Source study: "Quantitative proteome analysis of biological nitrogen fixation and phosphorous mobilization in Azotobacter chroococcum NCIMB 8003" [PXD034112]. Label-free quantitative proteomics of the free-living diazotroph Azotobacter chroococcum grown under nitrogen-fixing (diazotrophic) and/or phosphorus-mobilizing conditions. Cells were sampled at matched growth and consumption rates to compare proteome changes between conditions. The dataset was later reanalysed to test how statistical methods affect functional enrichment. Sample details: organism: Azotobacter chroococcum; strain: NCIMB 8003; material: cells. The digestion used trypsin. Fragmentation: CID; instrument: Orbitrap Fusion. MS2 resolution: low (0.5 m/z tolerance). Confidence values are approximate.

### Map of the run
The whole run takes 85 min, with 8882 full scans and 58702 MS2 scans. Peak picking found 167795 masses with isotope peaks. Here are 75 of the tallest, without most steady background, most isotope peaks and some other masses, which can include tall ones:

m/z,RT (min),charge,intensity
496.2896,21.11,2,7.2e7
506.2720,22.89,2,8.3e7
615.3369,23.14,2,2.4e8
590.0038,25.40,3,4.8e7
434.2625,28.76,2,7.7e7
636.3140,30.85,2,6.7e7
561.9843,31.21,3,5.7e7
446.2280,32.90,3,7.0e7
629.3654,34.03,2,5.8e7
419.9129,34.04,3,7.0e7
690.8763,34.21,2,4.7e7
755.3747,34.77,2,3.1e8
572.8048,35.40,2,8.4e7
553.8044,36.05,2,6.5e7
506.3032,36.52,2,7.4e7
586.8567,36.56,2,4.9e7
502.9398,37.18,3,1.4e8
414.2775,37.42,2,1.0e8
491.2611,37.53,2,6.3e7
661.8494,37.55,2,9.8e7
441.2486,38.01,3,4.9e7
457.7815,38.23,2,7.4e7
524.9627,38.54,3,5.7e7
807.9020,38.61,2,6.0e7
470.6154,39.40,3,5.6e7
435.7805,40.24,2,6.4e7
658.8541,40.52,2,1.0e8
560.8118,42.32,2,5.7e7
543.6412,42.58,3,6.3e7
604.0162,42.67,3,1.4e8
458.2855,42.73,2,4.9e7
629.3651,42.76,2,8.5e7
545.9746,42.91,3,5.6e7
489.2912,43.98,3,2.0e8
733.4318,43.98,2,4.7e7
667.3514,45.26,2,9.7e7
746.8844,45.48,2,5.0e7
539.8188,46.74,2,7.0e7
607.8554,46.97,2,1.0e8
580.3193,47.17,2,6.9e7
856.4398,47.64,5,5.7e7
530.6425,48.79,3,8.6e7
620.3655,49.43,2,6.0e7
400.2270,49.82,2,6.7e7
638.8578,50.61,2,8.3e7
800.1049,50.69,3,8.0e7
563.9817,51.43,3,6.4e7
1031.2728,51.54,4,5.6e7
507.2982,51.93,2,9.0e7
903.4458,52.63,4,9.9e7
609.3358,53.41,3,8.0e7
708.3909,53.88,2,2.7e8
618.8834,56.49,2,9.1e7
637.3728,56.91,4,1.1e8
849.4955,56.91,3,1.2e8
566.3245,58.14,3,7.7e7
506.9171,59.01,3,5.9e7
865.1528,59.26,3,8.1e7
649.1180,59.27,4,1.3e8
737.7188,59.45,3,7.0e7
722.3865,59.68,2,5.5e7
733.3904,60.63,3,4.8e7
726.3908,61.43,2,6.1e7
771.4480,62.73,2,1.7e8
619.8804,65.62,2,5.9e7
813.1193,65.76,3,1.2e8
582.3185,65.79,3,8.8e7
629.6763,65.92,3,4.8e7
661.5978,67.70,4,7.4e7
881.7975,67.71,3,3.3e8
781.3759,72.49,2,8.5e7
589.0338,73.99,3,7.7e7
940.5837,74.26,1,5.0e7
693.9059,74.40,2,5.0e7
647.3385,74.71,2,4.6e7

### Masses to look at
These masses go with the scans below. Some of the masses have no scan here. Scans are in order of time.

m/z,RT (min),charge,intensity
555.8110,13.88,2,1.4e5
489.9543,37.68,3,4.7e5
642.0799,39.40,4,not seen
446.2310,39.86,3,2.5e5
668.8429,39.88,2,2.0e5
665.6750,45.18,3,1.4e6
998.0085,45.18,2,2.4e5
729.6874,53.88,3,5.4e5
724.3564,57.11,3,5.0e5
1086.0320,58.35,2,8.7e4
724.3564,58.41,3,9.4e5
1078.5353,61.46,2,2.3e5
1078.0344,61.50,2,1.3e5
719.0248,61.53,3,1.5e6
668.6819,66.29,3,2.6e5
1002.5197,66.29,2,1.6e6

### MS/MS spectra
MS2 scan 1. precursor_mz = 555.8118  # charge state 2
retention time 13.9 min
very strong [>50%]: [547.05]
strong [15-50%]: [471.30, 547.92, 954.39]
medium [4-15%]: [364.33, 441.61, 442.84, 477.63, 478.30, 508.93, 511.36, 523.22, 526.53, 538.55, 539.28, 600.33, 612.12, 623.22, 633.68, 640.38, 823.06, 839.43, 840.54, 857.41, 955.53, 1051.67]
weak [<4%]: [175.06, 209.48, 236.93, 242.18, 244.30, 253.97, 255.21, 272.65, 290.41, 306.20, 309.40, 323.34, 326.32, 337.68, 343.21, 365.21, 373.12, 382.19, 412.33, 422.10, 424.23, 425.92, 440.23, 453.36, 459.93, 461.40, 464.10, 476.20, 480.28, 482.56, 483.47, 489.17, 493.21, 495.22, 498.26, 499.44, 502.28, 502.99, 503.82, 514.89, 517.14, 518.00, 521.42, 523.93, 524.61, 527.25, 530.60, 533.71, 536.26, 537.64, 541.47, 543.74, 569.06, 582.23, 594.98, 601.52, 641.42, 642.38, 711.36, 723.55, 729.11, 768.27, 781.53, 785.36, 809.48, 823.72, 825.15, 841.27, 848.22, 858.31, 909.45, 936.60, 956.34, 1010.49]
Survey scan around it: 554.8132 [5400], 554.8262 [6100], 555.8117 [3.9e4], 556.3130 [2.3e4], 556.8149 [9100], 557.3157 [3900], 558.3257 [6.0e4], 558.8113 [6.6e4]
Marked peaks: 343.21 = y3 | 471.30 = y4 | 600.33 = y5 | 857.41 = y7 | 954.39 = y8 | 477.63 = y8++ | 382.19 = b3 | 511.36 = b4 | 640.38 = b5 | 582.23 = y5-H2O | 711.36 = y6-H2O | 364.33 = b3-H2O | 547.05 = prec-H2O++ | 601.52 = y5 isotope | 641.42 = b5 isotope | 858.31 = y7 isotope | 955.53 = y8 isotope
Likeliest peptide: RPKEEQAPR - 0.99

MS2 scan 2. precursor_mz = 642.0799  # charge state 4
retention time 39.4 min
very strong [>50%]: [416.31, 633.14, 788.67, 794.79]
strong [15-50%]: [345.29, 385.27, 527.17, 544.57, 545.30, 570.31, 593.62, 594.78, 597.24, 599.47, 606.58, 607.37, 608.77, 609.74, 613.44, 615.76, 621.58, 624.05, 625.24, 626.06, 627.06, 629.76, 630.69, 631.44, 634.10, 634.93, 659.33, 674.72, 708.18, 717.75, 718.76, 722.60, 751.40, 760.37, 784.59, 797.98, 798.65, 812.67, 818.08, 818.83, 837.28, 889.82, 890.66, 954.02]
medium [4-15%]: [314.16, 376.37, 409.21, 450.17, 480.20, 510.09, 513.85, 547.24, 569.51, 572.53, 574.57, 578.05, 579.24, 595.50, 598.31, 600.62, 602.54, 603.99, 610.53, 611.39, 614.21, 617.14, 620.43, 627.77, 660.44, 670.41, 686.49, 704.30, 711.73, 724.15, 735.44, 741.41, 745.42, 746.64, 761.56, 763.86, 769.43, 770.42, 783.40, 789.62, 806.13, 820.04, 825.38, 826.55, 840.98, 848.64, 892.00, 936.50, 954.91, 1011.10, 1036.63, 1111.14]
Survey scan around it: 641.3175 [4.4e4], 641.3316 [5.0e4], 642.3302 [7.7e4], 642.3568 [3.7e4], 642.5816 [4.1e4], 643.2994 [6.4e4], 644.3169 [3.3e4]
Marked peaks: 345.29 = y3 | 416.31 = y4 | 545.30 = y5 | 659.33 = y6 | 794.79 = y22+++ | 818.08 = y23+++ | 314.16 = b3 | 597.24 = b12++ | 825.38 = b16++ | 889.82 = b17++ | 954.02 = b18++ | 1011.10 = b19++ | 1111.14 = b21++ | 660.44 = y6 isotope
Likeliest peptide: IAEENAGHSAGREITLEQNEALGR - 0.98

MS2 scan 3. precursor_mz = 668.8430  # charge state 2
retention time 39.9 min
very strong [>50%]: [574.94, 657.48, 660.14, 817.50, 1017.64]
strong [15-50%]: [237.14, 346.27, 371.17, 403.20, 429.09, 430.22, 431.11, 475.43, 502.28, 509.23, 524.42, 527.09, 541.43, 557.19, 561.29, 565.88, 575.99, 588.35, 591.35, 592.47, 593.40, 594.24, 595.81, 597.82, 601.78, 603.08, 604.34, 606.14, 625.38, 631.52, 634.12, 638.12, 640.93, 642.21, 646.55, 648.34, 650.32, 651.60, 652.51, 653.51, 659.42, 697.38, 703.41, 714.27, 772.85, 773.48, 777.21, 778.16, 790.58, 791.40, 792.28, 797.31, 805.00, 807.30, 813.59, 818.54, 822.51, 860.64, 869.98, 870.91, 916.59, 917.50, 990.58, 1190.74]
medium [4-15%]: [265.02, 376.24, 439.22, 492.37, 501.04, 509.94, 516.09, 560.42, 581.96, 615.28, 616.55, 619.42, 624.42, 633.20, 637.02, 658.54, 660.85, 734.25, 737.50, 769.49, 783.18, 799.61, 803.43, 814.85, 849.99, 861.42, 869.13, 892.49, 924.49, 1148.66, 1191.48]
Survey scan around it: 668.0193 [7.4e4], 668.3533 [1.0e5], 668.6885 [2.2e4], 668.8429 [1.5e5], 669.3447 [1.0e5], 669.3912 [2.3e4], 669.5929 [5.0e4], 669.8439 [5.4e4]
Marked peaks: 346.27 = y3 | 475.43 = y4 | 588.35 = y5 | 703.41 = y6 | 817.50 = y7 | 916.59 = y8 | 1017.64 = y9 | 509.23 = y9++ | 1148.66 = y10 | 574.94 = y10++ | 1190.74 = b11 | 403.20 = b4-H2O | 502.28 = b5-H2O | 492.37 = a5 | 660.14 = prec-H2O++ | 818.54 = y7 isotope | 917.50 = y8 isotope
Likeliest peptide: GMMTVNDIEKAK - 0.99

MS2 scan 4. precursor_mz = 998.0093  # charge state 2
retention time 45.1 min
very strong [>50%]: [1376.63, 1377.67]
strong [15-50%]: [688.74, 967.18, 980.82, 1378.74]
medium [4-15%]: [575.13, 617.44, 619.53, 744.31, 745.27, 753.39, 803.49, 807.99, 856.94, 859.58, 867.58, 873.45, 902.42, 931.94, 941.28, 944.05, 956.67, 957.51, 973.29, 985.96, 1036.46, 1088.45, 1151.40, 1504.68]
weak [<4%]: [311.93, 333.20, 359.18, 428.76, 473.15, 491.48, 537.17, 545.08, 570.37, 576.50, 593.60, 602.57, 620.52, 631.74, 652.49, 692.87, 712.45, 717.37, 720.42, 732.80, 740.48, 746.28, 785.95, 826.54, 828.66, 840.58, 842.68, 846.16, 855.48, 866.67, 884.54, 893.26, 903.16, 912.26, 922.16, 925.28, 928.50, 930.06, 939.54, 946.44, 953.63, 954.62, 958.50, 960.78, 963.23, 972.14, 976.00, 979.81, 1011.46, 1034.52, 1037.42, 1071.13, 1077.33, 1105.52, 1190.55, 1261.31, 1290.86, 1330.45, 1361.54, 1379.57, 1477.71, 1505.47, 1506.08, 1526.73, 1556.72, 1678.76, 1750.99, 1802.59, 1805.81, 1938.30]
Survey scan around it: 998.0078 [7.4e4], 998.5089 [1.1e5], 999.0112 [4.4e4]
Marked peaks: 575.13 = y5 | 873.45 = y8 | 1036.46 = y9 | 1376.63 = y12 | 688.74 = y12++ | 1504.68 = y13 | 803.49 = y14++ | 619.53 = b5 | 1678.76 = b14 | 855.48 = y8-H2O | 473.15 = b4-H2O | 1105.52 = b9-NH3 | 902.42 = b16-NH3++ or b16-H2O++ | 620.52 = b5 isotope | 1037.42 = y9 isotope
Likeliest peptide: FIETKPENYQGIEEAAR - 0.99

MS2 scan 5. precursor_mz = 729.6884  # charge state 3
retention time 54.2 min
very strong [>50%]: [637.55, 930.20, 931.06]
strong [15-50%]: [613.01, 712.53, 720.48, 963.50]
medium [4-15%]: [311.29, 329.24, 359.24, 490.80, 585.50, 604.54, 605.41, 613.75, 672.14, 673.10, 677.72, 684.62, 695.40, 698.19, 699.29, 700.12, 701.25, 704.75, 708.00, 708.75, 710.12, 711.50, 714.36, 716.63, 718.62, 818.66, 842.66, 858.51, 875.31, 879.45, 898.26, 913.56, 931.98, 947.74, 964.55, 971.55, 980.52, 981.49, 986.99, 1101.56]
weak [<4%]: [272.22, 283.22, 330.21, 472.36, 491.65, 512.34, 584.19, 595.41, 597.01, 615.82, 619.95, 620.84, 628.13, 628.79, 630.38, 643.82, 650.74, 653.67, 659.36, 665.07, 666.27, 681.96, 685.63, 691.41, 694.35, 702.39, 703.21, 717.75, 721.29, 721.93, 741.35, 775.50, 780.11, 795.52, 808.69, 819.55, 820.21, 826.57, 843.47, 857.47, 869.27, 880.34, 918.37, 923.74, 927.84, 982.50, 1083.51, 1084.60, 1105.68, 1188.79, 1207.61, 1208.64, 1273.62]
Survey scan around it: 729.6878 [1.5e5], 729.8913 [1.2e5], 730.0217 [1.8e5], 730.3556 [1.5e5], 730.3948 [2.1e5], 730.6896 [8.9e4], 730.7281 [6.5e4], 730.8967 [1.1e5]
Marked peaks: 711.50 = y5 | 826.57 = y6 | 980.52 = y8 | 490.80 = y8++ | 613.01 = y10++ | 930.20 = y16++ | 329.24 = b3 | 963.50 = b9 | 1207.61 = b11 | 604.54 = b11++ | 964.55 = b9 isotope
Likeliest peptide: NTIPVTHEAPM(ox)PGDLFM(ox)ER - 0.90

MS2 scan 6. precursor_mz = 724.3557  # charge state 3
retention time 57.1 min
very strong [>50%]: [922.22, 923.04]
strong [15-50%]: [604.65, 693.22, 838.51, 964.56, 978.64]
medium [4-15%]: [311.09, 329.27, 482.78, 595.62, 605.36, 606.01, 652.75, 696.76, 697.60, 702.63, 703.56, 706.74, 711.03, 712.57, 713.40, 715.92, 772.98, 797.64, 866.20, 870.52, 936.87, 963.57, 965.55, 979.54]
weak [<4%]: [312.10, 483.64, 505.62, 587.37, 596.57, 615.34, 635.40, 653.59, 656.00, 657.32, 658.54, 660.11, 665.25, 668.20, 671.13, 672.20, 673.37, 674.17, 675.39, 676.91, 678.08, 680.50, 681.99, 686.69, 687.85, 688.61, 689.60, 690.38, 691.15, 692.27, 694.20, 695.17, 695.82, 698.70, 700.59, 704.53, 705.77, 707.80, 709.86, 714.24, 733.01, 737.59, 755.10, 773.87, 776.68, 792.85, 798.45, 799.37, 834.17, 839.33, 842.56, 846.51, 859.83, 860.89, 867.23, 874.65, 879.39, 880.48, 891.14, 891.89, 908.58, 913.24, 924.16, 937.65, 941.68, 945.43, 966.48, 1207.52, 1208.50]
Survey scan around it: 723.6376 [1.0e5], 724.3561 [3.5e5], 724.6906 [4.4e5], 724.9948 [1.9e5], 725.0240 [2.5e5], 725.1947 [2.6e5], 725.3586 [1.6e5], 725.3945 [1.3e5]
Against scan 5, the neutral mass is about 16.00 Da lighter. Recurring here: scan 5's b3 and b9. Shifted by that mass, divided by the ion's charge: scan 5's y8 to 964.56, y16++ to 922.22.
Marked peaks: 964.56 = y8 | 922.22 = y16++ | 978.64 = y17++ | 329.27 = b3 | 963.57 = b9 | 604.65 = b11++ or y10++ | 965.55 = y8 isotope
Likeliest peptide: NTIPVTHEAPM(ox)PGDLFMER - 0.90

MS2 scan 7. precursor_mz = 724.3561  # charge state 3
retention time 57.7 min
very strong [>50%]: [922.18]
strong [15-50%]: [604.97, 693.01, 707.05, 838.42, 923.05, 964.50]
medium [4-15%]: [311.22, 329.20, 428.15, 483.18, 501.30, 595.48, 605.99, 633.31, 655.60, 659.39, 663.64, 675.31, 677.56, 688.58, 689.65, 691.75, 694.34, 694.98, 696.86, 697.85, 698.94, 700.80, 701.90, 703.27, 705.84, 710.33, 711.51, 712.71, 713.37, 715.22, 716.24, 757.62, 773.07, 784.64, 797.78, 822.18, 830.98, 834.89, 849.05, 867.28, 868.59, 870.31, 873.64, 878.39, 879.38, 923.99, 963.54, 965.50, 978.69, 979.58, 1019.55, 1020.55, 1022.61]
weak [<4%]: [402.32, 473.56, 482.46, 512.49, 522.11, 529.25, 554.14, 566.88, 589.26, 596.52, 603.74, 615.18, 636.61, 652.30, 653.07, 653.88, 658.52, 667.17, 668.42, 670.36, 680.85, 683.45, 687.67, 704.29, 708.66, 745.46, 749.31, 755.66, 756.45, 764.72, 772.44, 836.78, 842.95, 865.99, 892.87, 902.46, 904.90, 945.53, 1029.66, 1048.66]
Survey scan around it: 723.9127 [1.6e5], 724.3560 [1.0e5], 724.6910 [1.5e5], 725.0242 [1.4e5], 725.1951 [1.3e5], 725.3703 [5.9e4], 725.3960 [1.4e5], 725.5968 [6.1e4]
The same precursor as scan 6. The peaks in common include that scan's b3, b9, y8, y16++ and y17++.
Marked peaks: 964.50 = y8 | 604.97 = y10++ | 922.18 = y16++ | 978.69 = y17++ | 329.20 = b3 | 963.54 = b9 | 595.48 = b11-H2O++ | 965.50 = y8 isotope
Likeliest peptide: NTIPVTHEAPM(ox)PGDLFMER - 0.98

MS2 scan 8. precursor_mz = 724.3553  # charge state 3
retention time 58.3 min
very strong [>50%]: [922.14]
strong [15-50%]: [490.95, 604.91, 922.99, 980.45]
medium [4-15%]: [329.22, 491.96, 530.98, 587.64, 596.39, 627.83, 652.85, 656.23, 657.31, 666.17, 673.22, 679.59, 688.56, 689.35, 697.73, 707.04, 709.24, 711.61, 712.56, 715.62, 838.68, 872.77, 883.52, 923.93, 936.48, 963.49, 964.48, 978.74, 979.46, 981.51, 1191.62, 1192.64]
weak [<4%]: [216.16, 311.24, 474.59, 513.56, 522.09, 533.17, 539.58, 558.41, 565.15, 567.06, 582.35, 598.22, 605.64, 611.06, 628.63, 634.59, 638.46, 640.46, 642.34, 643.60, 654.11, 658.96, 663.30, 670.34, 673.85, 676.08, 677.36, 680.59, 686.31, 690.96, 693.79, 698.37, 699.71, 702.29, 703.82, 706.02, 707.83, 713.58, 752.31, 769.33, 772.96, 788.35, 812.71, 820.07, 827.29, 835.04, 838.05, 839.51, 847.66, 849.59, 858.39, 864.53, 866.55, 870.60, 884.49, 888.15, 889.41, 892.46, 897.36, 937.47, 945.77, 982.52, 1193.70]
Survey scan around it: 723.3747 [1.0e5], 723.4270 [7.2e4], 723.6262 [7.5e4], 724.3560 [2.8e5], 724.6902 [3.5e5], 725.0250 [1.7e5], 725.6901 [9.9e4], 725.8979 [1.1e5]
The same precursor as scan 6. A modification may sit on another residue here, which would move the fragments between the two sites. Shared peaks include that scan's b3, b9 and y16++.
Marked peaks: 598.22 = y4 | 883.52 = y7 | 980.45 = y8 | 490.95 = y8++ | 604.91 = y10++ | 922.14 = y16++ | 216.16 = b2 | 329.22 = b3 | 892.46 = b8 | 963.49 = b9 | 1191.62 = b11 | 596.39 = b11++ | 884.49 = y7 isotope | 981.51 = y8 isotope
Likeliest peptide: NTIPVTHEAPMPGDLFM(ox)ER - 0.99

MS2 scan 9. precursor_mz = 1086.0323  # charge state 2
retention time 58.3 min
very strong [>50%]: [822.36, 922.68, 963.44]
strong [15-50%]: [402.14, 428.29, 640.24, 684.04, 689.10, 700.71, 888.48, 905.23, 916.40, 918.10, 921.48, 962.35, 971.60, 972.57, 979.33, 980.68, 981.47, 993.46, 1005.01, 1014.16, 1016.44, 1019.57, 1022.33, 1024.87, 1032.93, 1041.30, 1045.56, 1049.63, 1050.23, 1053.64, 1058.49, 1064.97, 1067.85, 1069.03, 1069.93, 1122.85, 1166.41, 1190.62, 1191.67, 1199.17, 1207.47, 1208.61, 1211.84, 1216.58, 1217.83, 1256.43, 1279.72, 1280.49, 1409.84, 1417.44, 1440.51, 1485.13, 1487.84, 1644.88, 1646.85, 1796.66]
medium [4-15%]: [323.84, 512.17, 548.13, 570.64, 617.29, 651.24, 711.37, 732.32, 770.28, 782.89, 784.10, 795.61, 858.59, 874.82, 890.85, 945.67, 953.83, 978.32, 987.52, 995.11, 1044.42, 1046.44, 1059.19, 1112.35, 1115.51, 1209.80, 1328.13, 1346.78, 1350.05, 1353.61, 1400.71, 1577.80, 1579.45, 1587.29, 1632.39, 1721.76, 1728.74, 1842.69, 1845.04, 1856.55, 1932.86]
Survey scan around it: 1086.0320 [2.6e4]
Marked peaks: 711.37 = y5 | 1208.61 = y10 | 1279.72 = y11 | 1646.85 = y14 | 963.44 = b9 | 1209.80 = y10 isotope
Likeliest peptide: NTIPVTHEAPMPGDLFM(ox)ER - 0.85

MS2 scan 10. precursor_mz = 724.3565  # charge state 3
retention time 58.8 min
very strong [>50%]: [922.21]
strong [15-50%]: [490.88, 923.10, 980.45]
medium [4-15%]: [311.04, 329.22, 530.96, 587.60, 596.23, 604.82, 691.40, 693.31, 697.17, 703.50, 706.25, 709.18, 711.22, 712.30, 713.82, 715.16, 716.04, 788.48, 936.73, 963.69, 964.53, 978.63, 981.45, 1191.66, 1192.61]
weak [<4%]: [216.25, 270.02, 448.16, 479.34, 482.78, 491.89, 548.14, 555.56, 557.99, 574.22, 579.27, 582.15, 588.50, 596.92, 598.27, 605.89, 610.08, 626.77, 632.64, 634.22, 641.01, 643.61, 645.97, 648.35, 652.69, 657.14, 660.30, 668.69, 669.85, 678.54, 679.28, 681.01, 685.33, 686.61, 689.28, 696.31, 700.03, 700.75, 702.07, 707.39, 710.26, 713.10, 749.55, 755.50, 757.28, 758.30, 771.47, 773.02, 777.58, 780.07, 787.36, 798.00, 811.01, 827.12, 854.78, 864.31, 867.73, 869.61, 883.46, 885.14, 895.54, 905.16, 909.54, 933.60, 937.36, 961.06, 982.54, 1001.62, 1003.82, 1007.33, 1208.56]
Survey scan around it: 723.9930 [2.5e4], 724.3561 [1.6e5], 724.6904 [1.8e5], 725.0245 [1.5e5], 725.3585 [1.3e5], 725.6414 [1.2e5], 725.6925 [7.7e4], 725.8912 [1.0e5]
The same precursor as scan 7. A modification may sit on another residue here, which would move the fragments between the two sites. Shared peaks include scan 7's b3, b9, y10++, y16++ and y17++.
Marked peaks: 598.27 = y4 | 883.46 = y7 | 980.45 = y8 | 490.88 = y8++ | 1208.56 = y10 | 604.82 = y10++ | 922.21 = y16++ | 978.63 = y17++ | 329.22 = b3 | 963.69 = b9 | 1191.66 = b11 | 964.53 = b9 isotope | 981.45 = y8 isotope
Likeliest peptide: NTIPVTHEAPMPGDLFM(ox)ER - 0.99

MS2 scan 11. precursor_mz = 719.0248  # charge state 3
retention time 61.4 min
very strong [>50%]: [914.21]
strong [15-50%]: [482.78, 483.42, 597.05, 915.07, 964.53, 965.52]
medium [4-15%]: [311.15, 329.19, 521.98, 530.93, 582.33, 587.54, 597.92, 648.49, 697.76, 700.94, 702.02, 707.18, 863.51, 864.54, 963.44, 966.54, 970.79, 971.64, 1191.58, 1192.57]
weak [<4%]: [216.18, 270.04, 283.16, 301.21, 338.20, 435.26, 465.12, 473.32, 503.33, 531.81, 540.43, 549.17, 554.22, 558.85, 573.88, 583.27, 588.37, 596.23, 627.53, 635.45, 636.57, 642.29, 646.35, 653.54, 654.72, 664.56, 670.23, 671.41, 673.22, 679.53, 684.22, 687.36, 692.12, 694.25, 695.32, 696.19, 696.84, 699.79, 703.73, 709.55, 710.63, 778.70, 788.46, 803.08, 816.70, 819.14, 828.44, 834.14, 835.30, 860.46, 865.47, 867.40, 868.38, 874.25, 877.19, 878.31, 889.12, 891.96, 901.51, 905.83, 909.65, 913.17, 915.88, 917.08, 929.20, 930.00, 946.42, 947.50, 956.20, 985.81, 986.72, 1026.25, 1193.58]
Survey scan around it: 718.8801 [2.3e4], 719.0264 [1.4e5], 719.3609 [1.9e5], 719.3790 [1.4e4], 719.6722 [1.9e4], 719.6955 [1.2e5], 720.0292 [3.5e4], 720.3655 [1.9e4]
Compared with scan 8, the neutral mass is about 15.99 Da lighter. Shared peaks include scan 8's b2, b3, b9 and b11. Shifted by that mass, divided by the ion's charge: scan 8's y4 to 582.33, y7 to 867.40, y8 to 964.53, y10++ to 597.05, y16++ to 914.21.
Marked peaks: 435.26 = y3 | 582.33 = y4 | 867.40 = y7 | 964.53 = y8 | 1192.57 = y10 | 597.05 = y10++ | 696.84 = y12++ | 914.21 = y16++ | 970.79 = y17++ | 216.18 = b2 | 329.19 = b3 | 963.44 = b9 | 530.93 = b10++ | 1191.58 = b11 | 311.15 = b3-H2O | 587.54 = b11-H2O++ | 301.21 = a3 | 583.27 = y4 isotope | 965.52 = y8 isotope | 1193.58 = y10 isotope
Likeliest peptide: NTIPVTHEAPMPGDLFMER - 0.99

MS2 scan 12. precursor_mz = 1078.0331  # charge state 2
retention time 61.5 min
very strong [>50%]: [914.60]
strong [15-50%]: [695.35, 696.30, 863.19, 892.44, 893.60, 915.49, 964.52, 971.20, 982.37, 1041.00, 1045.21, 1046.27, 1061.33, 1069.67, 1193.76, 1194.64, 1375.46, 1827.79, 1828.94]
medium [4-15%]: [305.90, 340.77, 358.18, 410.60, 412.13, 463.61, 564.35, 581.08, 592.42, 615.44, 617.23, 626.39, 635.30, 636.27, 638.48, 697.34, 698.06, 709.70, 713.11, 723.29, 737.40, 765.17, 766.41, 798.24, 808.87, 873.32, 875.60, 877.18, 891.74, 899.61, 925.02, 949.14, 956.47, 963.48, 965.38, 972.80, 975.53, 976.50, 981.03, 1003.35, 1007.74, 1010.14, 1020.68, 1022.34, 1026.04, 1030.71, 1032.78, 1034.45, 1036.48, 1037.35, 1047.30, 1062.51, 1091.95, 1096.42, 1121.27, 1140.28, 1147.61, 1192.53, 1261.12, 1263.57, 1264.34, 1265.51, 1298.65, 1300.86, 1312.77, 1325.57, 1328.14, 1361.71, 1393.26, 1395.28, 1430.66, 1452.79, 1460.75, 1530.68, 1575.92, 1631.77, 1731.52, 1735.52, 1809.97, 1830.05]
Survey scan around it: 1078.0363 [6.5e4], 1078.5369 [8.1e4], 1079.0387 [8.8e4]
The same neutral mass as scan 11, at another charge and at about the same time. Shared peaks include that scan's b9, y8 and y10.
Marked peaks: 695.35 = y5 | 964.52 = y8 | 1192.53 = y10 | 1263.57 = y11 | 626.39 = b6 | 892.44 = b8 | 963.48 = b9 | 1460.75 = b14 | 564.35 = y4-H2O | 1809.97 = y16-NH3 | 875.60 = b8-NH3 | 893.60 = b8 isotope | 965.38 = y8 isotope
Likeliest peptide: NTIPVTHEAPMPGDLFMER - 0.90

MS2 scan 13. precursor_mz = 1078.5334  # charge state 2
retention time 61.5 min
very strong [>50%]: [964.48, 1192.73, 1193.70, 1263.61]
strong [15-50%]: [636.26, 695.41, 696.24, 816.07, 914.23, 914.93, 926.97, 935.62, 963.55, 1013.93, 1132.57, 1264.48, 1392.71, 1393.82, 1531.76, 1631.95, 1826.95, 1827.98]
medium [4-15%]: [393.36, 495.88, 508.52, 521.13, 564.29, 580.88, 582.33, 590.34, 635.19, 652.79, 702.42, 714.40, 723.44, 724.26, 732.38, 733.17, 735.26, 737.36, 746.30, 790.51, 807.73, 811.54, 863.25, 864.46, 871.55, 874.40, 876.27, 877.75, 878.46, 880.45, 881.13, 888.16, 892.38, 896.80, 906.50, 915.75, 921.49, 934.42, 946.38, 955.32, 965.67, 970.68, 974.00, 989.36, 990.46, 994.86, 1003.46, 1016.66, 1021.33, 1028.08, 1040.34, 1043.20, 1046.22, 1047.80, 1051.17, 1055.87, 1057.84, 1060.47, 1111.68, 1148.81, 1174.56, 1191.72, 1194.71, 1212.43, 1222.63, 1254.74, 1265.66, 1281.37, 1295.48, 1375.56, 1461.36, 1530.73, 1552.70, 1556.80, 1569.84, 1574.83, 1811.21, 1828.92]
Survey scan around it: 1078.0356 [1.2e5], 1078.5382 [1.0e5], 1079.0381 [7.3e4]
Marked peaks: 582.33 = y4 | 695.41 = y5 | 964.48 = y8 | 1192.73 = y10 | 1263.61 = y11 | 1392.71 = y12 | 816.07 = y14++ | 1826.95 = y16 | 914.23 = y16++ | 970.68 = y17++ | 892.38 = b8 | 963.55 = b9 | 1060.47 = b10 | 1191.72 = b11 | 564.29 = y4-H2O | 746.30 = b7-NH3 | 874.40 = b8-H2O | 1556.80 = b15-NH3 | 965.67 = y8 isotope | 1193.70 = y10 isotope | 1264.48 = y11 isotope | 1393.82 = y12 isotope
Likeliest peptide: NTIPVTHEAPMPGDLFMER as its M+1 isotope - 0.99

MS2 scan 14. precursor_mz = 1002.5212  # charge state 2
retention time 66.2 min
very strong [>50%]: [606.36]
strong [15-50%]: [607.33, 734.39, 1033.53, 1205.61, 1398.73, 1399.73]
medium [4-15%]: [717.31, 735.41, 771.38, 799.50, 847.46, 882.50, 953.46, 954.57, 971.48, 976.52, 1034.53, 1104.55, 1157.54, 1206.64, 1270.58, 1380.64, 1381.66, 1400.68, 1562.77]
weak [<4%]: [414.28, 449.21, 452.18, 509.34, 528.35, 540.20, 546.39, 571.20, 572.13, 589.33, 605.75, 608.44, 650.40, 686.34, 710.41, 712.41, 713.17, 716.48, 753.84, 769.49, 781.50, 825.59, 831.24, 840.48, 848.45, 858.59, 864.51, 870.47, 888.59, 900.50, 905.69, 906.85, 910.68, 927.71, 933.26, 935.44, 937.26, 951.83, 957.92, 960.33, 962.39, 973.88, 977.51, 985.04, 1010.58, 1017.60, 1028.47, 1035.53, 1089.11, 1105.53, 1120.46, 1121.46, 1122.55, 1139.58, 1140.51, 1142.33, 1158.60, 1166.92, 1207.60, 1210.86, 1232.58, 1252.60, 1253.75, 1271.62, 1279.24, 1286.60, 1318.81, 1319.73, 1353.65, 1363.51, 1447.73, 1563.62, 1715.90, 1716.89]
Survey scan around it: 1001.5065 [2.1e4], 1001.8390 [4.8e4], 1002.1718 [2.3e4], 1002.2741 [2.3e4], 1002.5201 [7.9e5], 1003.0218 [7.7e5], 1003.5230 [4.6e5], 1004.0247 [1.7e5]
Marked peaks: 452.18 = y3 | 509.34 = y4 | 606.36 = y5 | 734.39 = y6 | 847.46 = y7 | 976.52 = y8 | 1033.53 = y9 | 1104.55 = y10 | 1205.61 = y11 | 1318.81 = y12 | 1447.73 = y13 | 1562.77 = y14 | 686.34 = b7 | 799.50 = b8 | 971.48 = b10 | 1157.54 = b12 | 1270.58 = b13 | 1398.73 = b14 | 1715.90 = b17 | 589.33 = y5-NH3 | 717.31 = y6-NH3 | 781.50 = b8-H2O | 882.50 = b9-H2O | 953.46 = b10-H2O | 1139.58 = b12-H2O | 1252.60 = b13-H2O | 1380.64 = b14-H2O | 771.38 = a8 | 607.33 = y5 isotope | 735.41 = y6 isotope | 848.45 = y7 isotope | 954.57 = b10-H2O isotope | 977.51 = y8 isotope | 1034.53 = y9 isotope | 1105.53 = y10 isotope | 1140.51 = b12-H2O isotope | 1158.60 = b12 isotope | 1206.64 = y11 isotope | 1253.75 = b13-H2O isotope | 1271.62 = b13 isotope | 1319.73 = y12 isotope | 1399.73 = b14 isotope | 1563.62 = y14 isotope | 1716.89 = b17 isotope
Likeliest peptide: LGASLDELTAGELQPGYNR - 0.99

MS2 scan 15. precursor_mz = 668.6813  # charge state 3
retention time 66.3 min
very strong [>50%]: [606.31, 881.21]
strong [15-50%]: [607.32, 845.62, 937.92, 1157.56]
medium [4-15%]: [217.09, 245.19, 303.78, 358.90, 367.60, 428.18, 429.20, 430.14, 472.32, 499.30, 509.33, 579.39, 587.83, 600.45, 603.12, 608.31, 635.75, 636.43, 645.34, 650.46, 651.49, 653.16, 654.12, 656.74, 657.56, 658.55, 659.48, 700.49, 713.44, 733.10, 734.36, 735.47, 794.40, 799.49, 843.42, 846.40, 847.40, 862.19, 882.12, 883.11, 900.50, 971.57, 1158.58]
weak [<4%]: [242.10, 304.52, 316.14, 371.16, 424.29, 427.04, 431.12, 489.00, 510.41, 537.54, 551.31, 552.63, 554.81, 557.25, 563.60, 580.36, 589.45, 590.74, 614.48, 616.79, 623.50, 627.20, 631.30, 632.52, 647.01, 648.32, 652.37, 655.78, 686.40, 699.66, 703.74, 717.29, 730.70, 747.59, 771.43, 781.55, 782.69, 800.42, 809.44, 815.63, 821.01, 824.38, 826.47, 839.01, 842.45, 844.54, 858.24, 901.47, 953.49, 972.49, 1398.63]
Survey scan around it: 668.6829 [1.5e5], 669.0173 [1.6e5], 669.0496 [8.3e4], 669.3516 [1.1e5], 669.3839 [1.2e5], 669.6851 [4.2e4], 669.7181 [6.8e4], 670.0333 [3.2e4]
The same neutral mass as scan 14, at another charge and at about the same time. The peaks in common include scan 14's b7, b8, b10, b12, y4, y5 and y6.
Marked peaks: 509.33 = y4 | 606.31 = y5 | 303.78 = y5++ | 734.36 = y6 | 242.10 = b3 | 557.25 = b6 | 686.40 = b7 | 799.49 = b8 | 900.50 = b9 | 971.57 = b10 | 1157.56 = b12 | 953.49 = b10-H2O | 510.41 = y4 isotope | 607.32 = y5 isotope | 735.47 = y6 isotope | 800.42 = b8 isotope | 901.47 = b9 isotope | 972.49 = b10 isotope | 1158.58 = b12 isotope
Likeliest peptide: LGASLDELTAGELQPGYNR - 0.99

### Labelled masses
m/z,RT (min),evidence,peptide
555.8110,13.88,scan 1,RPKEEQAPR
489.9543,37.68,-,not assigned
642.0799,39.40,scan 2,IAEENAGHSAGREITLEQNEALGR
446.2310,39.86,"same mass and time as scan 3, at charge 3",GMMTVNDIEKAK
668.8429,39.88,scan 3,GMMTVNDIEKAK
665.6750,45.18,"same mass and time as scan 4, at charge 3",FIETKPENYQGIEEAAR
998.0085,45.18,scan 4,FIETKPENYQGIEEAAR
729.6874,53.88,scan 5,NTIPVTHEAPM(ox)PGDLFM(ox)ER
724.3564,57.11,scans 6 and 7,NTIPVTHEAPM(ox)PGDLFMER
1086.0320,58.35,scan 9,NTIPVTHEAPMPGDLFM(ox)ER
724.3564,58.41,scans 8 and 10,NTIPVTHEAPMPGDLFM(ox)ER
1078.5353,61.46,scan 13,NTIPVTHEAPMPGDLFMER as its M+1 isotope
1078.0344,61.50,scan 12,NTIPVTHEAPMPGDLFMER
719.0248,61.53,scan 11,NTIPVTHEAPMPGDLFMER
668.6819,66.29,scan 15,LGASLDELTAGELQPGYNR
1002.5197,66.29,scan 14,LGASLDELTAGELQPGYNR